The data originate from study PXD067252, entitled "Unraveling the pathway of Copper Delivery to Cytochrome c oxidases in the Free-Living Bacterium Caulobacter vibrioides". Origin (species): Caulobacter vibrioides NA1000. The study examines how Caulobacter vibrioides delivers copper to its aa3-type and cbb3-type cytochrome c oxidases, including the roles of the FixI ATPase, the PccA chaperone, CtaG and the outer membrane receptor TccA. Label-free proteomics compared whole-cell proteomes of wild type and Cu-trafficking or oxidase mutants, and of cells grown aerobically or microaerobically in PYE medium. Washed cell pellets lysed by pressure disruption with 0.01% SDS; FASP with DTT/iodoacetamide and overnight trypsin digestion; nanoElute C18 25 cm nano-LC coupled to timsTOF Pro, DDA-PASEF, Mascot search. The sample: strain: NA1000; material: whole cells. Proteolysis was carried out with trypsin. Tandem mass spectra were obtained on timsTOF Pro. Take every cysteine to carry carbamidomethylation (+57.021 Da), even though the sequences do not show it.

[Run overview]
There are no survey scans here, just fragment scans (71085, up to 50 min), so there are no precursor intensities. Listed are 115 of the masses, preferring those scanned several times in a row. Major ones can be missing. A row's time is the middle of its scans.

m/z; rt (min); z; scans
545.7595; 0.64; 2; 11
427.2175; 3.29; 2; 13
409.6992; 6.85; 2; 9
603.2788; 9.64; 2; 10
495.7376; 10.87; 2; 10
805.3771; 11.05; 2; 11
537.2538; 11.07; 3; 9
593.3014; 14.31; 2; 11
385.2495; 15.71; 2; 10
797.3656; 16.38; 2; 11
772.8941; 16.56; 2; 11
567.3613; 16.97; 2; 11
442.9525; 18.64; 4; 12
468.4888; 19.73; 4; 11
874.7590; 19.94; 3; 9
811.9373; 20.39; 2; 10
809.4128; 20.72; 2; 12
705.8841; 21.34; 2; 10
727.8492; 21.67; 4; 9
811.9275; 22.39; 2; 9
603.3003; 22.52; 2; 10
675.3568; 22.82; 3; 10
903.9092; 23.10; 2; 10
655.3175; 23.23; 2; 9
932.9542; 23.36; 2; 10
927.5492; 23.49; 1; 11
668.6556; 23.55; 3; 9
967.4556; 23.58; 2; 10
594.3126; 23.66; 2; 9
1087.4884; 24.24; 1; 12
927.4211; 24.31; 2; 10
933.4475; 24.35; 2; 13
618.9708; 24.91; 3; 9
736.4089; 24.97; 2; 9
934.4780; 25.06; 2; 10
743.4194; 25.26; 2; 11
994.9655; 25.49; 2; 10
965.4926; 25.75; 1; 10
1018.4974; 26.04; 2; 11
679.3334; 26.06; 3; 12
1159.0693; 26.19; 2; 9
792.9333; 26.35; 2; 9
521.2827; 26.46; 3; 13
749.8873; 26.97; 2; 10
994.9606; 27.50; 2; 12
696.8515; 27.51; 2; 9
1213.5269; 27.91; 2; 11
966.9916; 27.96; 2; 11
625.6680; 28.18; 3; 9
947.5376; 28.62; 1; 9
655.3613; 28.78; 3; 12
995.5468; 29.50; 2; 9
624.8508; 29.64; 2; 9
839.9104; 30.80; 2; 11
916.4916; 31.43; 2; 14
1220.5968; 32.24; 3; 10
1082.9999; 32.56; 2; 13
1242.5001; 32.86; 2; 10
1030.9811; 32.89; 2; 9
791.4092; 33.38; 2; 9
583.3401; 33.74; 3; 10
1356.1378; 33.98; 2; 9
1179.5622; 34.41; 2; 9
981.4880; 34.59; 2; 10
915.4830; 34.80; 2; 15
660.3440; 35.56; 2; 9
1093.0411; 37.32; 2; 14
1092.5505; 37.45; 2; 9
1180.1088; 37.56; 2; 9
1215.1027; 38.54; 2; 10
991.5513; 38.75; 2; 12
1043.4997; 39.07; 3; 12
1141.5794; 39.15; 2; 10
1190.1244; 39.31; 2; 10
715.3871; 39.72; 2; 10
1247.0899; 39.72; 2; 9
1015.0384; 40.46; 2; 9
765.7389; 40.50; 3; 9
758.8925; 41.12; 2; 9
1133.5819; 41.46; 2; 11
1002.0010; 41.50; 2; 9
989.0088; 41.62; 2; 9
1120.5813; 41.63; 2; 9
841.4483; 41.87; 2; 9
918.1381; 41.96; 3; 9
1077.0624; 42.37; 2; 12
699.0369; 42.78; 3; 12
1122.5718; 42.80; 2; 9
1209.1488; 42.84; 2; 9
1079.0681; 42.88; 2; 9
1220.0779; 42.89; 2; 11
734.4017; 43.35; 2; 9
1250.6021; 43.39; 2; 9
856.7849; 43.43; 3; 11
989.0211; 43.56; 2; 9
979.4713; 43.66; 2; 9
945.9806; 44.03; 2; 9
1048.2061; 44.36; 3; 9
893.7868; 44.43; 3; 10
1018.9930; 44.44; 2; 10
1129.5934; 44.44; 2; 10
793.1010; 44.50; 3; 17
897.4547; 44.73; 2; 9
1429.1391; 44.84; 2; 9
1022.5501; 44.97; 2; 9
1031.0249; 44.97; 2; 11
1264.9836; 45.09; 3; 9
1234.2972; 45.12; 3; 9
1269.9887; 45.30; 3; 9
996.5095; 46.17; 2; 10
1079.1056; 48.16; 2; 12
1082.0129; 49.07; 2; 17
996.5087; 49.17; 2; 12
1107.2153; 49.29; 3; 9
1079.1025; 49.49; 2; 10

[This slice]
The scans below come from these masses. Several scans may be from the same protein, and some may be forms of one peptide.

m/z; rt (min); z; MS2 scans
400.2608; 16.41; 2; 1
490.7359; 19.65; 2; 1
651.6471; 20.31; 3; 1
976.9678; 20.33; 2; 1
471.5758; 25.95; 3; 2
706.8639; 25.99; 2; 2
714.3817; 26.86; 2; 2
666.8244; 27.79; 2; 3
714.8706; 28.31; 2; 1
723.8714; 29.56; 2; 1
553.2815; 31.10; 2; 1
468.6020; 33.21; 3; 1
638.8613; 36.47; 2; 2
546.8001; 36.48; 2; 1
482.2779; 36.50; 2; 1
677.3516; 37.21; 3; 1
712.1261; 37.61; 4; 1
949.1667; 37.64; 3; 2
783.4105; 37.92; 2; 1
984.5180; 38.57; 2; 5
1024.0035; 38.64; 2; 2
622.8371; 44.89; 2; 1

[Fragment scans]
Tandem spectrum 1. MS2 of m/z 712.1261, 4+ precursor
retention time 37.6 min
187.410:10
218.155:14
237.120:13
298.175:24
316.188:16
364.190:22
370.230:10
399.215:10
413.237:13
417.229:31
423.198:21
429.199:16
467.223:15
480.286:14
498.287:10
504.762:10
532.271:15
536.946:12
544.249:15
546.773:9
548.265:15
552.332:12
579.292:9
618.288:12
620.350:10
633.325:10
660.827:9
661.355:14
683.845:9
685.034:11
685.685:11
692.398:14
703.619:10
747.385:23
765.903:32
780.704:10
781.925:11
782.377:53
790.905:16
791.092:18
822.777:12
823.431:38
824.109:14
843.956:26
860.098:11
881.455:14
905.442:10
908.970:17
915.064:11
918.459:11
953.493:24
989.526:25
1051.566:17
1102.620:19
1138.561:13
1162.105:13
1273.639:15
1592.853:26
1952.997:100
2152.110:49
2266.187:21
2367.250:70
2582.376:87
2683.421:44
Candidates, best first: {"YTLTTLTVHEGVPGHHLQLSLSNEAK": "probable, 90%"}
Source protein: Conserved hypothetical cytosolic protein (CCNA_01139, A0A0H3C6K4)
Ion assignments:
548.265	y5
661.355	y6
989.526	y9
1102.620	y10
620.350	y11²⁺
765.903	y14²⁺
843.956	y16²⁺
1952.997	y18
2266.187	y21
2367.250	y22
823.431	y23³⁺
237.120	a2
298.175	TLT-H2O internal
316.188	TLT internal
423.198	VHEG internal
429.199	PGHH internal
467.223	TVHE internal

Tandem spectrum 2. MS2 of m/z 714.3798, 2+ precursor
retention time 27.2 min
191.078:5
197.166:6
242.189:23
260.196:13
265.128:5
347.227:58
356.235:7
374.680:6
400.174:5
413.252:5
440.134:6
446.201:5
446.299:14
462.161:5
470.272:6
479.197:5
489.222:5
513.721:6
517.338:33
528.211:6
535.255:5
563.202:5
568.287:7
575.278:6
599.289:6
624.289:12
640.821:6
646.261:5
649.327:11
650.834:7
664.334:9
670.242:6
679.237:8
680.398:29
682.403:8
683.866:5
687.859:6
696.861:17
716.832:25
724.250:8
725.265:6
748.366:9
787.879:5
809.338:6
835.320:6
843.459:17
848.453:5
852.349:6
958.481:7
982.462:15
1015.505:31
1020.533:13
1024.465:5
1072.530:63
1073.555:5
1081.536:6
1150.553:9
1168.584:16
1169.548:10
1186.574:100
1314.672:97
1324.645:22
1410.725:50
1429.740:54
Candidates, best first: {"LKNGGDYYAVSLK": "confident, 99%"}
Source protein: Conserved hypothetical cytosolic protein (CCNA_01139, A0A0H3C6K4)
Ion assignments:
260.196	y2
347.227	y3
446.299	y4
517.338	y5
680.398	y6
843.459	y7
958.481	y8
1015.505	y9
1072.530	y10
1186.574	y11
1314.672	y12
242.189	b2
356.235	b3
413.252	b4
470.272	b5
748.366	b7
374.680	b7²⁺
982.462	b9
1081.536	b10
1168.584	b11
1169.548	y11-NH3
649.327	y12-NH3²⁺
1150.553	b11-H2O

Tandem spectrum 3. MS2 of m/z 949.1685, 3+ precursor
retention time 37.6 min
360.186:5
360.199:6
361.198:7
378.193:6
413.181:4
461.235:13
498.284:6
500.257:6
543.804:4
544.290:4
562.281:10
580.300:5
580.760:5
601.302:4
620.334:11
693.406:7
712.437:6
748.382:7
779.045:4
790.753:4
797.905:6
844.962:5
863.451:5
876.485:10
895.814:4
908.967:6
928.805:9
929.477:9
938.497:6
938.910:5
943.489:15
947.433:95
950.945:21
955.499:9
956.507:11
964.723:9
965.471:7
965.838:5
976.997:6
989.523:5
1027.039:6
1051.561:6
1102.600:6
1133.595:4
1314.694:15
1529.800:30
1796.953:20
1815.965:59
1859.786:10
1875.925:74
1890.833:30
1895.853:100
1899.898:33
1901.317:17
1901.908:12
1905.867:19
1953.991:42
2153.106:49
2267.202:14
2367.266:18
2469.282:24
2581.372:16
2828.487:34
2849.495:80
Same neutral mass as scan 1, in a different charge state and at about the same time. Shared peaks include scan 1's y9, y10 and y22.
Candidates, best first: {"YTLTTLTVHEGVPGHHLQLSLSNEAK": "probable, 90%"}
Source protein: Conserved hypothetical cytosolic protein (CCNA_01139, A0A0H3C6K4)
Ion assignments:
461.235	y4
748.382	y7
989.523	y9
1102.600	y10
620.334	y11²⁺
1815.965	y17
976.997	y18²⁺
2153.106	y20
1133.595	y21²⁺
2367.266	y22
2581.372	y24
580.300	b5
1314.694	b24²⁺
360.186	b3-H2O
562.281	b5-H2O
863.451	b16-H2O²⁺
943.489	precursor-NH3³⁺

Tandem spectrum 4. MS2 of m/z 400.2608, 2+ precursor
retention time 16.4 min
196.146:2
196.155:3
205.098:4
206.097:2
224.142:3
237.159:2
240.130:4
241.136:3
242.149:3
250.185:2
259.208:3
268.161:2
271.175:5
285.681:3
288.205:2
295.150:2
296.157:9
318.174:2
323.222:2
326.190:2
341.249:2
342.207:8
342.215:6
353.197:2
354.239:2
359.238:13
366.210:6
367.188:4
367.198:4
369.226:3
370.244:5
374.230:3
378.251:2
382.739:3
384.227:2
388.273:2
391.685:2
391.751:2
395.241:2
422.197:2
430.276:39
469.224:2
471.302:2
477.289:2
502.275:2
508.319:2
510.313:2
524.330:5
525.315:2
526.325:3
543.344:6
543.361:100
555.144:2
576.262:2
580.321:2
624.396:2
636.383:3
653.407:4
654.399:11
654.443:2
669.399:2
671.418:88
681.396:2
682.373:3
Candidates, best first: {"KQLAALR": "confident, 99%"}
Source protein: Conserved hypothetical cytosolic protein (CCNA_01139, A0A0H3C6K4)
Ion assignments:
288.205	y2
359.238	y3
430.276	y4
543.361	y5
671.418	y6
370.244	b3
271.175	y2-NH3
342.215	y3-NH3
391.751	precursor-NH3²⁺
242.149	QL internal

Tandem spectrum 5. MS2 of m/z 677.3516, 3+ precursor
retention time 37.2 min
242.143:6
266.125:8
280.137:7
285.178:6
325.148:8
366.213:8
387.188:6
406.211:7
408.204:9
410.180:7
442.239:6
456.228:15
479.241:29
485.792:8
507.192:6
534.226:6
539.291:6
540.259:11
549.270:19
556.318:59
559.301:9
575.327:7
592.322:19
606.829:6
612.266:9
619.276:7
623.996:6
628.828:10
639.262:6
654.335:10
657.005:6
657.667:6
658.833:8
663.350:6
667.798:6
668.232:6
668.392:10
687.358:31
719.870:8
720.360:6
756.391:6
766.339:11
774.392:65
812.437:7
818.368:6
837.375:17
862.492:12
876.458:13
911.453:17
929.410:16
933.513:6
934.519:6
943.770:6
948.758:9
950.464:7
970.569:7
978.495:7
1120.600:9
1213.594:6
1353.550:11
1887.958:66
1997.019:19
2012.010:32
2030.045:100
Candidates, best first: {"AAHGAAILIDWHSMPAAAAR": "confident, 99%"}
Source protein: N-formylglutamate deformylase (CCNA_00780, A0A0H3C4L3)
Ion assignments:
556.318	y6
687.358	y7
774.392	y8
911.453	y9
456.228	y9²⁺
549.270	y10²⁺
719.870	y13²⁺
1887.958	y18
280.137	b3
408.204	b5
479.241	b6
592.322	b7
933.513	b10
628.828	b12²⁺
442.239	y5-NH3
539.291	y6-NH3
756.391	y8-H2O
540.259	y10-H2O²⁺
663.350	b13-H2O²⁺
2030.045	precursor
266.125	AHG internal
934.519	b10 13C

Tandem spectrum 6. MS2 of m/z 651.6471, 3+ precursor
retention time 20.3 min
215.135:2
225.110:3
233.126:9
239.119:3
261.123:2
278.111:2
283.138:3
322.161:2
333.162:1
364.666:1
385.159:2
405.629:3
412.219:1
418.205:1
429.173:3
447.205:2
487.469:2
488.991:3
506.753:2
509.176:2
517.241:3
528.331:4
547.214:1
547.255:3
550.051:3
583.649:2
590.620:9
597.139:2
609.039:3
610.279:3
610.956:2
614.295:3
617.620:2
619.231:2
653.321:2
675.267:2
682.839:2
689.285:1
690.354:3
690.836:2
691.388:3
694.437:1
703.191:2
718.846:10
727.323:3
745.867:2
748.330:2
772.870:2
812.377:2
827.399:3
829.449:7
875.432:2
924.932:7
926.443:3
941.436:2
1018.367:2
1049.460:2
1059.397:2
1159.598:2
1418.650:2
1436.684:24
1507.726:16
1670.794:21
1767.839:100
Candidates, best first: {"NAPYAGGYTTEHYGRPAK": "probable, 90%"}
Source protein: N-formylglutamate deformylase (CCNA_00780, A0A0H3C4L3)
Ion assignments:
528.331	y5
691.388	y6
1159.598	y10
1436.684	y13
718.846	y13²⁺
1507.726	y14
1670.794	y15
1767.839	y16
283.138	b3
517.241	b5
653.321	y11-NH3²⁺
745.867	y14-NH3²⁺
827.399	y15-NH3²⁺
875.432	y16-H2O²⁺
429.173	b4-NH3
233.126	PY-CO internal
261.123	PY internal
278.111	GGY internal

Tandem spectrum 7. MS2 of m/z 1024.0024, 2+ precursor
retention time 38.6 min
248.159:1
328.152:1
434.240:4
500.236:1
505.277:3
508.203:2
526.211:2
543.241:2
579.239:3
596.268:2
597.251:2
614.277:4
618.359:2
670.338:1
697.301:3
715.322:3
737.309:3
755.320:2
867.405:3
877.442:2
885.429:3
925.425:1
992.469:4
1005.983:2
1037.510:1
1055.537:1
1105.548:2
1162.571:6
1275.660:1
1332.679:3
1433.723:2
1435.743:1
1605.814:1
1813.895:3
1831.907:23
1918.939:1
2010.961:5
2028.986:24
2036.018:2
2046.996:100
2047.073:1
Candidates, best first: {"QSPETATGLGIDSGDLAWTK": "confident, 99%"}
Source protein: Conserved hypothetical cytosolic protein (CCNA_01139, A0A0H3C6K4)
Ion assignments:
248.159	y2
434.240	y3
505.277	y4
618.359	y5
877.442	y8
992.469	y9
1105.548	y10
1162.571	y11
1275.660	y12
1332.679	y13
1433.723	y14
1605.814	y16
1831.907	y18
1918.939	y19
543.241	b5
614.277	b6
715.322	b7
885.429	b9
1055.537	b11
1813.895	y18-H2O
526.211	b5-NH3
596.268	b6-H2O
597.251	b6-NH3
755.320	b8-NH3
925.425	b10-NH3
2046.996	precursor
328.152	PET internal
500.236	PETAT internal

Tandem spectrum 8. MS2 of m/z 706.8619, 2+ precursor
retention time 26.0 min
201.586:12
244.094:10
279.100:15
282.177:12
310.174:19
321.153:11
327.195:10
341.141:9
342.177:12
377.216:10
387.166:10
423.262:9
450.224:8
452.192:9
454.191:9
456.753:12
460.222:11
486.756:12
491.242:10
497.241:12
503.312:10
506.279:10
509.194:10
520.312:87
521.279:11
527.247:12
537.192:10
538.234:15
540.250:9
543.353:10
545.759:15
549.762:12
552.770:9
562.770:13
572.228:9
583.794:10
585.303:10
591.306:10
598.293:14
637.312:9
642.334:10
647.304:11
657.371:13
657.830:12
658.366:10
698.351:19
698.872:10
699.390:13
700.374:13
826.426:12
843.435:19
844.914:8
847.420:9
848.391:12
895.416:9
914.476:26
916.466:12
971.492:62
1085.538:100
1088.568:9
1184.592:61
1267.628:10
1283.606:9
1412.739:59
Candidates, best first: {"IDVNGADAHPLYK": "confident, 99%"}
Source protein: Glutathione peroxidase (CCNA_01804, A0A0H3C8V1)
Ion assignments:
310.174	y2
423.262	y3
520.312	y4
657.371	y5
843.435	y7
914.476	y8
971.492	y9
1085.538	y10
1184.592	y11
583.794	y11-H2O²⁺
698.351	precursor-NH3²⁺
244.094	GAD internal
342.177	VNGA internal

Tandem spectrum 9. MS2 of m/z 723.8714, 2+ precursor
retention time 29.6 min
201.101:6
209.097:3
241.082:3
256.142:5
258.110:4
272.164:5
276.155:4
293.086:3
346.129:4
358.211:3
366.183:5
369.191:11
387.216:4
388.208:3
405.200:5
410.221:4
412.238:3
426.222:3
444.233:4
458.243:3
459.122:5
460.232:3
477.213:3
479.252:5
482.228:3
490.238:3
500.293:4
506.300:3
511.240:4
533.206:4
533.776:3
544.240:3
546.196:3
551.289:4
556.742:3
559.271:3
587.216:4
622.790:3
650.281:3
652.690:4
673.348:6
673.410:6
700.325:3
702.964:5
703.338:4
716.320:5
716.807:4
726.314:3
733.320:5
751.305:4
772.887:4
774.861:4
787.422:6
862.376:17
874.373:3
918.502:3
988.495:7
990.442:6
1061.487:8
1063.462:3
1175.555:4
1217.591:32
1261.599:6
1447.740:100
Candidates, best first: {"TKGGGVCDIVLGDR": "possible, 60%", "another sequence or form": "possible, 40%"}
Source protein: N-formylglutamate deformylase (CCNA_00780, A0A0H3C4L3), if the peptide is right
Ion assignments:
787.422	y7
1217.591	y12
673.348	y13²⁺
Probable second peptide in the scan: WSLAQEDNVEEK [z=2] - y2 276.155, y3 405.200, b4 458.243, y7 862.376, y8 990.442, y11 1261.599

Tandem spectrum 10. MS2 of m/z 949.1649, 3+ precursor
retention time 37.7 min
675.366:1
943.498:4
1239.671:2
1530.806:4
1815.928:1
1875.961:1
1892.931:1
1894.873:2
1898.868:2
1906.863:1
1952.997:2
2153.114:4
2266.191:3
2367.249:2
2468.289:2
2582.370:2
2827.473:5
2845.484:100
The same neutral mass as scan 1, at another charge and at about the same time. Shared peaks include that scan's y18, y21 and y22.
Candidates, best first: {"YTLTTLTVHEGVPGHHLQLSLSNEAK": "probable, 90%"}
Source protein: Conserved hypothetical cytosolic protein (CCNA_01139, A0A0H3C6K4)
Ion assignments:
1239.671	y11
1530.806	y14
1815.928	y17
1952.997	y18
2153.114	y20
2266.191	y21
2367.249	y22
2468.289	y23
675.366	b6-H2O
943.498	precursor-NH3³⁺
2845.484	precursor

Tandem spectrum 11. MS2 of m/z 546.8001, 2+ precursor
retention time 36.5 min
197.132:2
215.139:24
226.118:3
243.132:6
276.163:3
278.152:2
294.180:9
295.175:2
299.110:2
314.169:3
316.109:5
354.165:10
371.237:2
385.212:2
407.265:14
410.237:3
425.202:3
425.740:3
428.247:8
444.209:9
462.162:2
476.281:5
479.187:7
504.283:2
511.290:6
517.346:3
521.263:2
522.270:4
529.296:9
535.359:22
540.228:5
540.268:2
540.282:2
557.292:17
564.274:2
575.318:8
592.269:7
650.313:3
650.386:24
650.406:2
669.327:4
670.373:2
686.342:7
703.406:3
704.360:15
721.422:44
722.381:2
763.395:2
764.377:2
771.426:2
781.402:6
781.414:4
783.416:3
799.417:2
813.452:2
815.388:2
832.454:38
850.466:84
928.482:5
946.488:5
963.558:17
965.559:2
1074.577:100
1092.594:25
Candidates, best first: {"EIEADKLFK": "confident, 99%"}
Source protein: Conserved hypothetical cytosolic protein (CCNA_01139, A0A0H3C6K4)
Ion assignments:
294.180	y2
407.265	y3
535.359	y4
650.386	y5
721.422	y6
850.466	y7
425.740	y7²⁺
963.558	y8
243.132	b2
686.342	b6
799.417	b7
946.488	b8
517.346	y4-H2O
703.406	y6-H2O
832.454	y7-H2O
354.165	b3-H2O
425.202	b4-H2O
540.228	b5-H2O
781.414	b7-H2O
928.482	b8-H2O
215.139	a2
771.426	a7
1092.594	precursor
314.169	IEA internal
428.247	ADKL internal
444.209	EADK internal
504.283	DKLF internal

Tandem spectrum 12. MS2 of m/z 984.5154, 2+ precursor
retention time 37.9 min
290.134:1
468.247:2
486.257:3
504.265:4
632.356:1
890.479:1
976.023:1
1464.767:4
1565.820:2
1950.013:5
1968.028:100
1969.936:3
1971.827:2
Candidates, best first: {"TSTLTPDEIHQLGLDTVK": "probable, 90%"}
Source protein: Conserved hypothetical cytosolic protein (CCNA_01139, A0A0H3C6K4)
Ion assignments:
632.356	y6
1464.767	y13
1565.820	y14
890.479	y16²⁺
290.134	b3
504.265	b5
486.257	b5-H2O
1968.028	precursor

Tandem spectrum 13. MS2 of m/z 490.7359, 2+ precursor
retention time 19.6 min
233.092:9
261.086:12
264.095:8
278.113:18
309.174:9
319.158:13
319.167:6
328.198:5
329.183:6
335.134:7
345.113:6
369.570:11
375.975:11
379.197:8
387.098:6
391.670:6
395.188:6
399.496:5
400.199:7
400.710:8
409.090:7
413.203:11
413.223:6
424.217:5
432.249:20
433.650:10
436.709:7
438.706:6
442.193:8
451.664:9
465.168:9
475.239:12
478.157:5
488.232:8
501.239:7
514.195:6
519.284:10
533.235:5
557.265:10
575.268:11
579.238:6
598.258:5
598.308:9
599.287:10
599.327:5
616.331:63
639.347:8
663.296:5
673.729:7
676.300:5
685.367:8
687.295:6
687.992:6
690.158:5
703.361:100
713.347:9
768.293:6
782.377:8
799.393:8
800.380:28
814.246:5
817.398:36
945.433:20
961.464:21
Candidates, best first: {"YNSPSLDGK": "confident, 99%"}
Source protein: Conserved hypothetical cytosolic protein (CCNA_01139, A0A0H3C6K4)
Ion assignments:
319.158	y3
432.249	y4
519.284	y5
616.331	y6
703.361	y7
817.398	y8
278.113	b2
598.308	y6-H2O
799.393	y8-H2O
800.380	y8-NH3
400.199	y8-H2O²⁺
261.086	b2-NH3
413.203	PSLD internal

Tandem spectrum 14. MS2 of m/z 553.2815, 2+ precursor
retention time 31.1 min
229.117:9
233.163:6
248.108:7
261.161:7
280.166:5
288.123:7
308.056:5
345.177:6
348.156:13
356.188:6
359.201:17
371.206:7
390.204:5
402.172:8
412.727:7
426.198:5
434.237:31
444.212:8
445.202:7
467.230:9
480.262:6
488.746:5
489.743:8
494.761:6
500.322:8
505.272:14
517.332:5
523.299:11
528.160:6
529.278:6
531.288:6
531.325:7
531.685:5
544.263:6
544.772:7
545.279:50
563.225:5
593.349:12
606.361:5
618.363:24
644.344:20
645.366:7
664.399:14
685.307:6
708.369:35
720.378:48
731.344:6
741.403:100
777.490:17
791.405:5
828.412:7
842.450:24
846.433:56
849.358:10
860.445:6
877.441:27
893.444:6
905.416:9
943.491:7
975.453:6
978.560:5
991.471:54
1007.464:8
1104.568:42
Against scan 7, this peptide measures about 941.44 Da lighter. The peaks in common include that scan's y3, y4, y5 and y8.
Candidates, best first: {"IDSGDLAWTK": "likely, 65%", "another sequence or form": "unlikely, 35%"}
Source protein: Conserved hypothetical cytosolic protein (CCNA_01139, A0A0H3C6K4), if the peptide is right
Ion assignments:
434.237	y3
505.272	y4
618.363	y5
877.441	y8
229.117	b2
975.453	y9-NH3
544.772	precursor-NH3²⁺

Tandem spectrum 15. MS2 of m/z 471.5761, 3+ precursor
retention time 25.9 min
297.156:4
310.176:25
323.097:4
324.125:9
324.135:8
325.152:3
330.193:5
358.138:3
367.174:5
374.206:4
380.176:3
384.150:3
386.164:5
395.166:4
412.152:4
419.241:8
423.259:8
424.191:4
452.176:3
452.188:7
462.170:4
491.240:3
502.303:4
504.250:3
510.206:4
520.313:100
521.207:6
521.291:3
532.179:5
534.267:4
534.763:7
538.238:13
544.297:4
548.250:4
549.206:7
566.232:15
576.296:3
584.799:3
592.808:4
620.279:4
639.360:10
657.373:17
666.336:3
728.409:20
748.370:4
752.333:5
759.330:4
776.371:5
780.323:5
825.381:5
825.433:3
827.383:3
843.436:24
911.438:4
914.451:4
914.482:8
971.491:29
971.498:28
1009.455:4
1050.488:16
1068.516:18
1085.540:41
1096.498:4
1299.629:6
Same neutral mass as scan 8, at another charge and at about the same time. Recurring here: that scan's y2, y3, y4, y5, y7, y8, y9 and y10.
Candidates, best first: {"IDVNGADAHPLYK": "confident, 99%"}
Source protein: Glutathione peroxidase (CCNA_01804, A0A0H3C8V1)
Ion assignments:
310.176	y2
423.259	y3
520.313	y4
657.373	y5
728.409	y6
843.436	y7
914.482	y8
971.498	y9
1085.540	y10
592.808	y11²⁺
1299.629	y12
502.303	y4-H2O
825.433	y7-H2O
1068.516	y10-NH3
534.267	y10-H2O²⁺
534.763	y10-NH3²⁺
358.138	NGAD internal
374.206	PLY internal
386.164	DVNG internal
395.166	ADAH internal
419.241	AHPL internal

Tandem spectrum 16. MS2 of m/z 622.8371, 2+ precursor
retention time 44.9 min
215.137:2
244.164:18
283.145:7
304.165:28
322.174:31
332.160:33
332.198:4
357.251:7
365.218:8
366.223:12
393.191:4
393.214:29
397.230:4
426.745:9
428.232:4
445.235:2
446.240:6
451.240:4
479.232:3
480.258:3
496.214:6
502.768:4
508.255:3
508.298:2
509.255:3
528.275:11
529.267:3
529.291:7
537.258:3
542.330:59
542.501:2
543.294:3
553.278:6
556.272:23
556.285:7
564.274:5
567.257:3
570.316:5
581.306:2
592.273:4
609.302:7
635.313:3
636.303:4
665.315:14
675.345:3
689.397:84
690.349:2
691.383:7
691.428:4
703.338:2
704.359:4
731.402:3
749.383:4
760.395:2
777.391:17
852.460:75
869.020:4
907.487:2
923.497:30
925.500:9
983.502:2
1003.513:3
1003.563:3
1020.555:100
Candidates, best first: {"[-17.0265]-QLPAYFGQLPK": "confident, 99%"}
Source protein: Conserved hypothetical cytosolic protein (CCNA_01139, A0A0H3C6K4)
Ion assignments:
244.164	y2
357.251	y3
542.330	y5
689.397	y6
852.460	y7
923.497	y8
1020.555	y9
322.174	b3
393.214	b4
556.272	b5
703.338	b6
1003.513	y9-NH3
304.165	b3-H2O
983.502	b9-H2O
365.218	a4
675.345	a6
332.160	PAY internal
446.240	FGQL internal
479.232	PAYF internal

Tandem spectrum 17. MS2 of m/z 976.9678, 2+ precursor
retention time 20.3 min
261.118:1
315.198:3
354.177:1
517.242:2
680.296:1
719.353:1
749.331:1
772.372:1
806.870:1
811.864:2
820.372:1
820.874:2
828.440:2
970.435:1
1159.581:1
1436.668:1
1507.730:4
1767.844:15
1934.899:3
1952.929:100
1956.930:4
Same neutral mass as scan 6, in a different charge state and at about the same time. The peaks in common include that scan's b5, y10, y13, y14 and y16.
Candidates, best first: {"NAPYAGGYTTEHYGRPAK": "probable, 90%"}
Source protein: N-formylglutamate deformylase (CCNA_00780, A0A0H3C4L3)
Ion assignments:
315.198	y3
828.440	y7
1159.581	y10
1436.668	y13
1507.730	y14
1767.844	y16
517.242	b5
1952.929	precursor

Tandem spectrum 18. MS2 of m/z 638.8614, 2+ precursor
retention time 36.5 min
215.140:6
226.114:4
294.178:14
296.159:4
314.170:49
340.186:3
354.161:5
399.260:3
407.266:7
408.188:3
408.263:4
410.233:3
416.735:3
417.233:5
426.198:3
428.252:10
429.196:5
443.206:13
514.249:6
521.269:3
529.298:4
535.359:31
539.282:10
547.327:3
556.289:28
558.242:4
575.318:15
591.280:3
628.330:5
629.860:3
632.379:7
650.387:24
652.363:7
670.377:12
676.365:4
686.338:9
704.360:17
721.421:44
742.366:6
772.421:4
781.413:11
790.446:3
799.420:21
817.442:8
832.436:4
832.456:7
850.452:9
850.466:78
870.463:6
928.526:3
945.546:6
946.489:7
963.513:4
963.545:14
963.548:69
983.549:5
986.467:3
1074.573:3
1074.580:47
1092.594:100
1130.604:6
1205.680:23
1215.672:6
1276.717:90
Relative to scan 11, this peptide measures about 184.12 Da heavier. The peaks in common include that scan's y2, y3, y4, y5, y6, y7 and y8. Shifted by that mass: scan 11's b6 to 870.463 (b8 here), b7 to 983.549 (b9 here), b8 to 1130.604 (b10 here).
Candidates, best first: {"AIEIEADKLFK": "confident, 99%"}
Source protein: Conserved hypothetical cytosolic protein (CCNA_01139, A0A0H3C6K4)
Ion assignments:
294.178	y2
407.266	y3
535.359	y4
650.387	y5
721.421	y6
850.466	y7
963.548	y8
1092.594	y9
1205.680	y10
314.170	b3
556.289	b5
742.366	b7
870.463	b8
983.549	b9
1130.604	b10
632.379	y5-H2O
832.456	y7-H2O
416.735	y7-H2O²⁺
945.546	y8-H2O
1074.580	y9-H2O
296.159	b3-H2O
629.860	precursor-H2O²⁺
1276.717	precursor
428.252	ADKL internal
429.196	IEAD internal

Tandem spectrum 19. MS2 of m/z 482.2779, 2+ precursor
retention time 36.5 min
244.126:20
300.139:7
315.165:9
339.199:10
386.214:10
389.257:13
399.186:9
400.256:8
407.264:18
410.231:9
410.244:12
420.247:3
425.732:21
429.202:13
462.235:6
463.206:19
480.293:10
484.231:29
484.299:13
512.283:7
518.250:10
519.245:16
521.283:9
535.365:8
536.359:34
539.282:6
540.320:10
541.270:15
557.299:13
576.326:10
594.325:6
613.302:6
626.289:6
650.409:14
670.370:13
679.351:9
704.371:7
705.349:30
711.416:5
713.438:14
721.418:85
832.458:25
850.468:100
Against scan 11, this peptide measures about 129.04 Da lighter. Shared peaks include scan 11's y3, y4, y6, y7 and y7²⁺. Shifted by that mass: scan 11's b6 to 557.299 (b5 here), b7 to 670.370 (b6 here).
Candidates, best first: {"IEADKLFK": "probable, 95%"}
Source protein: Conserved hypothetical cytosolic protein (CCNA_01139, A0A0H3C6K4)
Ion assignments:
407.264	y3
535.365	y4
721.418	y6
850.468	y7
425.732	y7²⁺
429.202	b4
557.299	b5
670.370	b6
389.257	y3-H2O
832.458	y7-H2O
539.282	b5-H2O
315.165	ADK internal

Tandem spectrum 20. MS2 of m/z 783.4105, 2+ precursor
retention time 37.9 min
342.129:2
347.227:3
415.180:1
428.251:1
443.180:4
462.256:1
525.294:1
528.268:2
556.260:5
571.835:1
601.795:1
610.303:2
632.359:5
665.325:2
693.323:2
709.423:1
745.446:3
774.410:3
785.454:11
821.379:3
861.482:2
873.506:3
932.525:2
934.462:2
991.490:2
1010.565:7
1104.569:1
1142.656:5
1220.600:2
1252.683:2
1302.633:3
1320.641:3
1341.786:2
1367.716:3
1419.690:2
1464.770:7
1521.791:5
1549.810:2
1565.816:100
Candidates, best first: {"TPDEIHQLGLDTVK": "confident, 99%"}
Source protein: Conserved hypothetical cytosolic protein (CCNA_01139, A0A0H3C6K4)
Ion assignments:
347.227	y3
462.256	y4
632.359	y6
745.446	y7
873.506	y8
1010.565	y9
1252.683	y11
1367.716	y12
1464.770	y13
443.180	b4
556.260	b5
693.323	b6
821.379	b7
934.462	b8
991.490	b9
1104.569	b10
610.303	b11²⁺
1320.641	b12
428.251	y8-H2O²⁺
601.795	b11-NH3²⁺
1302.633	b12-H2O
415.180	a4
528.268	a5
665.325	a6
774.410	precursor-H2O²⁺
1565.816	precursor
342.129	PDE internal

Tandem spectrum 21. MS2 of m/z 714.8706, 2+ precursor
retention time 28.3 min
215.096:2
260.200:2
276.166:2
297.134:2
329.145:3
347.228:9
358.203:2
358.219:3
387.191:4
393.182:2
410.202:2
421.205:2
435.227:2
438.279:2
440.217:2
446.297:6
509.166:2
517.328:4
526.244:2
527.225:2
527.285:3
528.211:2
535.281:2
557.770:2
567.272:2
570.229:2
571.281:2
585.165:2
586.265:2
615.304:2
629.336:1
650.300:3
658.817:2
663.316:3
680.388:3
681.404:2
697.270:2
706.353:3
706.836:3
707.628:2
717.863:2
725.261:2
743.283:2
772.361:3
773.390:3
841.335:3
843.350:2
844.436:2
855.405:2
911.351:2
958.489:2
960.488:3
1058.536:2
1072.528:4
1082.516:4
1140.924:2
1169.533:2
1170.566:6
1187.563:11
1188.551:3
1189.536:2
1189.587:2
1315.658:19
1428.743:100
Relative to scan 2, this peptide measures about 0.98 Da heavier. Recurring here: scan 2's y2, y3, y4, y5, y6, y8 and y10. Moved by the same mass: scan 2's b10 to 1082.516, y11 to 1187.563, y12 to 1315.658.
Candidates, best first: {"LKN[+0.9840]GGDYYAVSLK": "confident, 98%"}
Source protein: Conserved hypothetical cytosolic protein (CCNA_01139, A0A0H3C6K4)
Ion assignments:
260.200	y2
347.228	y3
446.297	y4
517.328	y5
680.388	y6
958.489	y8
1072.528	y10
1187.563	y11
1315.658	y12
1082.516	b10
1169.533	b11
706.353	precursor-NH3²⁺
1428.743	precursor
421.205	YAVS internal

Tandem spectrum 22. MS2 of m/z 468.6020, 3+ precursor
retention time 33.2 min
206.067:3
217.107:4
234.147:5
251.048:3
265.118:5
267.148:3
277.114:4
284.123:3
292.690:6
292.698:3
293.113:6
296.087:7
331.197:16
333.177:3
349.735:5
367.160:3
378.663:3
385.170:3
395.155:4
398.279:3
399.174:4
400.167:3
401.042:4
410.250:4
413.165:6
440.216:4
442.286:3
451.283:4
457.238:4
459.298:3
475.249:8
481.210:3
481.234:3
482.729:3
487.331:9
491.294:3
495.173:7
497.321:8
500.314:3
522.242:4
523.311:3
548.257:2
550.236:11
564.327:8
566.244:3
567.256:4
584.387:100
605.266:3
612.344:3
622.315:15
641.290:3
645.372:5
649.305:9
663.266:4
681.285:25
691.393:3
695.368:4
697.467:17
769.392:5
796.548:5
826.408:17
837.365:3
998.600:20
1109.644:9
Candidates, best first: {"IYEN[+0.9840]SVLPALKR": "confident, 98%"}
Source protein: Conserved hypothetical cytosolic protein (CCNA_01139, A0A0H3C6K4)
Ion assignments:
487.331	y4
584.387	y5
292.698	y5²⁺
697.467	y6
796.548	y7
442.286	y8²⁺
998.600	y9
564.327	y10²⁺
491.294	y9-NH3²⁺
1109.644	y10-H2O
495.173	YEN[+0.9840]S internal

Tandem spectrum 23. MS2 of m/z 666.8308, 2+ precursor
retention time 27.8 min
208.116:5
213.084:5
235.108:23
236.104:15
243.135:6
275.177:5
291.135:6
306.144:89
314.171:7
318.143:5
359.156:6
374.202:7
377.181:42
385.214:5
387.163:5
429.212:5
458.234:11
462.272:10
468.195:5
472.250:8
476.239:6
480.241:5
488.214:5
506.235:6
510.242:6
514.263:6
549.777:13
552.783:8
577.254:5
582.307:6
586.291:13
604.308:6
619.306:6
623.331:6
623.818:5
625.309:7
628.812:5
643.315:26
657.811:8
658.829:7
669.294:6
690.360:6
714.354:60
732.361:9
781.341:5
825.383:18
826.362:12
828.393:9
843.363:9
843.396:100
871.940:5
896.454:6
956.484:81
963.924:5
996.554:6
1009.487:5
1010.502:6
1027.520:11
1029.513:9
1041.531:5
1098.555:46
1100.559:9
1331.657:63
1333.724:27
Candidates, best first: unassigned

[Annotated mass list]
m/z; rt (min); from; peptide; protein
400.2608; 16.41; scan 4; KQLAALR; Conserved hypothetical cytosolic protein (A0A0H3C6K4)
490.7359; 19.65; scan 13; YNSPSLDGK; Conserved hypothetical cytosolic protein (A0A0H3C6K4)
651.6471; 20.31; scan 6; NAPYAGGYTTEHYGRPAK; N-formylglutamate deformylase (A0A0H3C4L3)
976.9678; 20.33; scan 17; NAPYAGGYTTEHYGRPAK; N-formylglutamate deformylase (A0A0H3C4L3)
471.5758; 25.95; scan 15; IDVNGADAHPLYK; Glutathione peroxidase (A0A0H3C8V1)
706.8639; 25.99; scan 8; IDVNGADAHPLYK; Glutathione peroxidase (A0A0H3C8V1)
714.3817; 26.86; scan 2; LKNGGDYYAVSLK; Conserved hypothetical cytosolic protein (A0A0H3C6K4)
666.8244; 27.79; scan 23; unknown; -
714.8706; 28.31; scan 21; LKN[+0.9840]GGDYYAVSLK; Conserved hypothetical cytosolic protein (A0A0H3C6K4)
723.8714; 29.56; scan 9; TKGGGVCDIVLGDR (uncertain); N-formylglutamate deformylase (A0A0H3C4L3), if the peptide is right
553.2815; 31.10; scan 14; IDSGDLAWTK (uncertain); Conserved hypothetical cytosolic protein (A0A0H3C6K4), if the peptide is right
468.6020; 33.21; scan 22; IYEN[+0.9840]SVLPALKR; Conserved hypothetical cytosolic protein (A0A0H3C6K4)
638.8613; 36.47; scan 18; AIEIEADKLFK; Conserved hypothetical cytosolic protein (A0A0H3C6K4)
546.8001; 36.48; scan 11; EIEADKLFK; Conserved hypothetical cytosolic protein (A0A0H3C6K4)
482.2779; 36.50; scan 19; IEADKLFK; Conserved hypothetical cytosolic protein (A0A0H3C6K4)
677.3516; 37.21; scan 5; AAHGAAILIDWHSMPAAAAR; N-formylglutamate deformylase (A0A0H3C4L3)
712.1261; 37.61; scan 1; YTLTTLTVHEGVPGHHLQLSLSNEAK; Conserved hypothetical cytosolic protein (A0A0H3C6K4)
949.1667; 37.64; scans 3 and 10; YTLTTLTVHEGVPGHHLQLSLSNEAK; Conserved hypothetical cytosolic protein (A0A0H3C6K4)
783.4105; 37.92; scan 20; TPDEIHQLGLDTVK; Conserved hypothetical cytosolic protein (A0A0H3C6K4)
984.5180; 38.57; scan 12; TSTLTPDEIHQLGLDTVK; Conserved hypothetical cytosolic protein (A0A0H3C6K4)
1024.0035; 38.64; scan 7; QSPETATGLGIDSGDLAWTK; Conserved hypothetical cytosolic protein (A0A0H3C6K4)
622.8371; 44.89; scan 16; [-17.0265]-QLPAYFGQLPK; Conserved hypothetical cytosolic protein (A0A0H3C6K4)

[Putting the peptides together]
- Scans 1, 2, 3, 4, 7, 10, 11, 12, 13, 16, 18, 19, 20, 21 and 22: 12 peptides of Conserved hypothetical cytosolic protein (CCNA_01139, A0A0H3C6K4). These scans cover residues 50-69, 89-95, 246-257, 278-290, 294-322, 367-377, 398-406 and 424-449 of its 607 residues. Scan 14 may belong here too.
- Scans 5, 6 and 17: 2 peptides of N-formylglutamate deformylase (CCNA_00780, A0A0H3C4L3). These scans cover residues 179-198 and 242-259 of its 308 residues. Scan 9 may belong here too.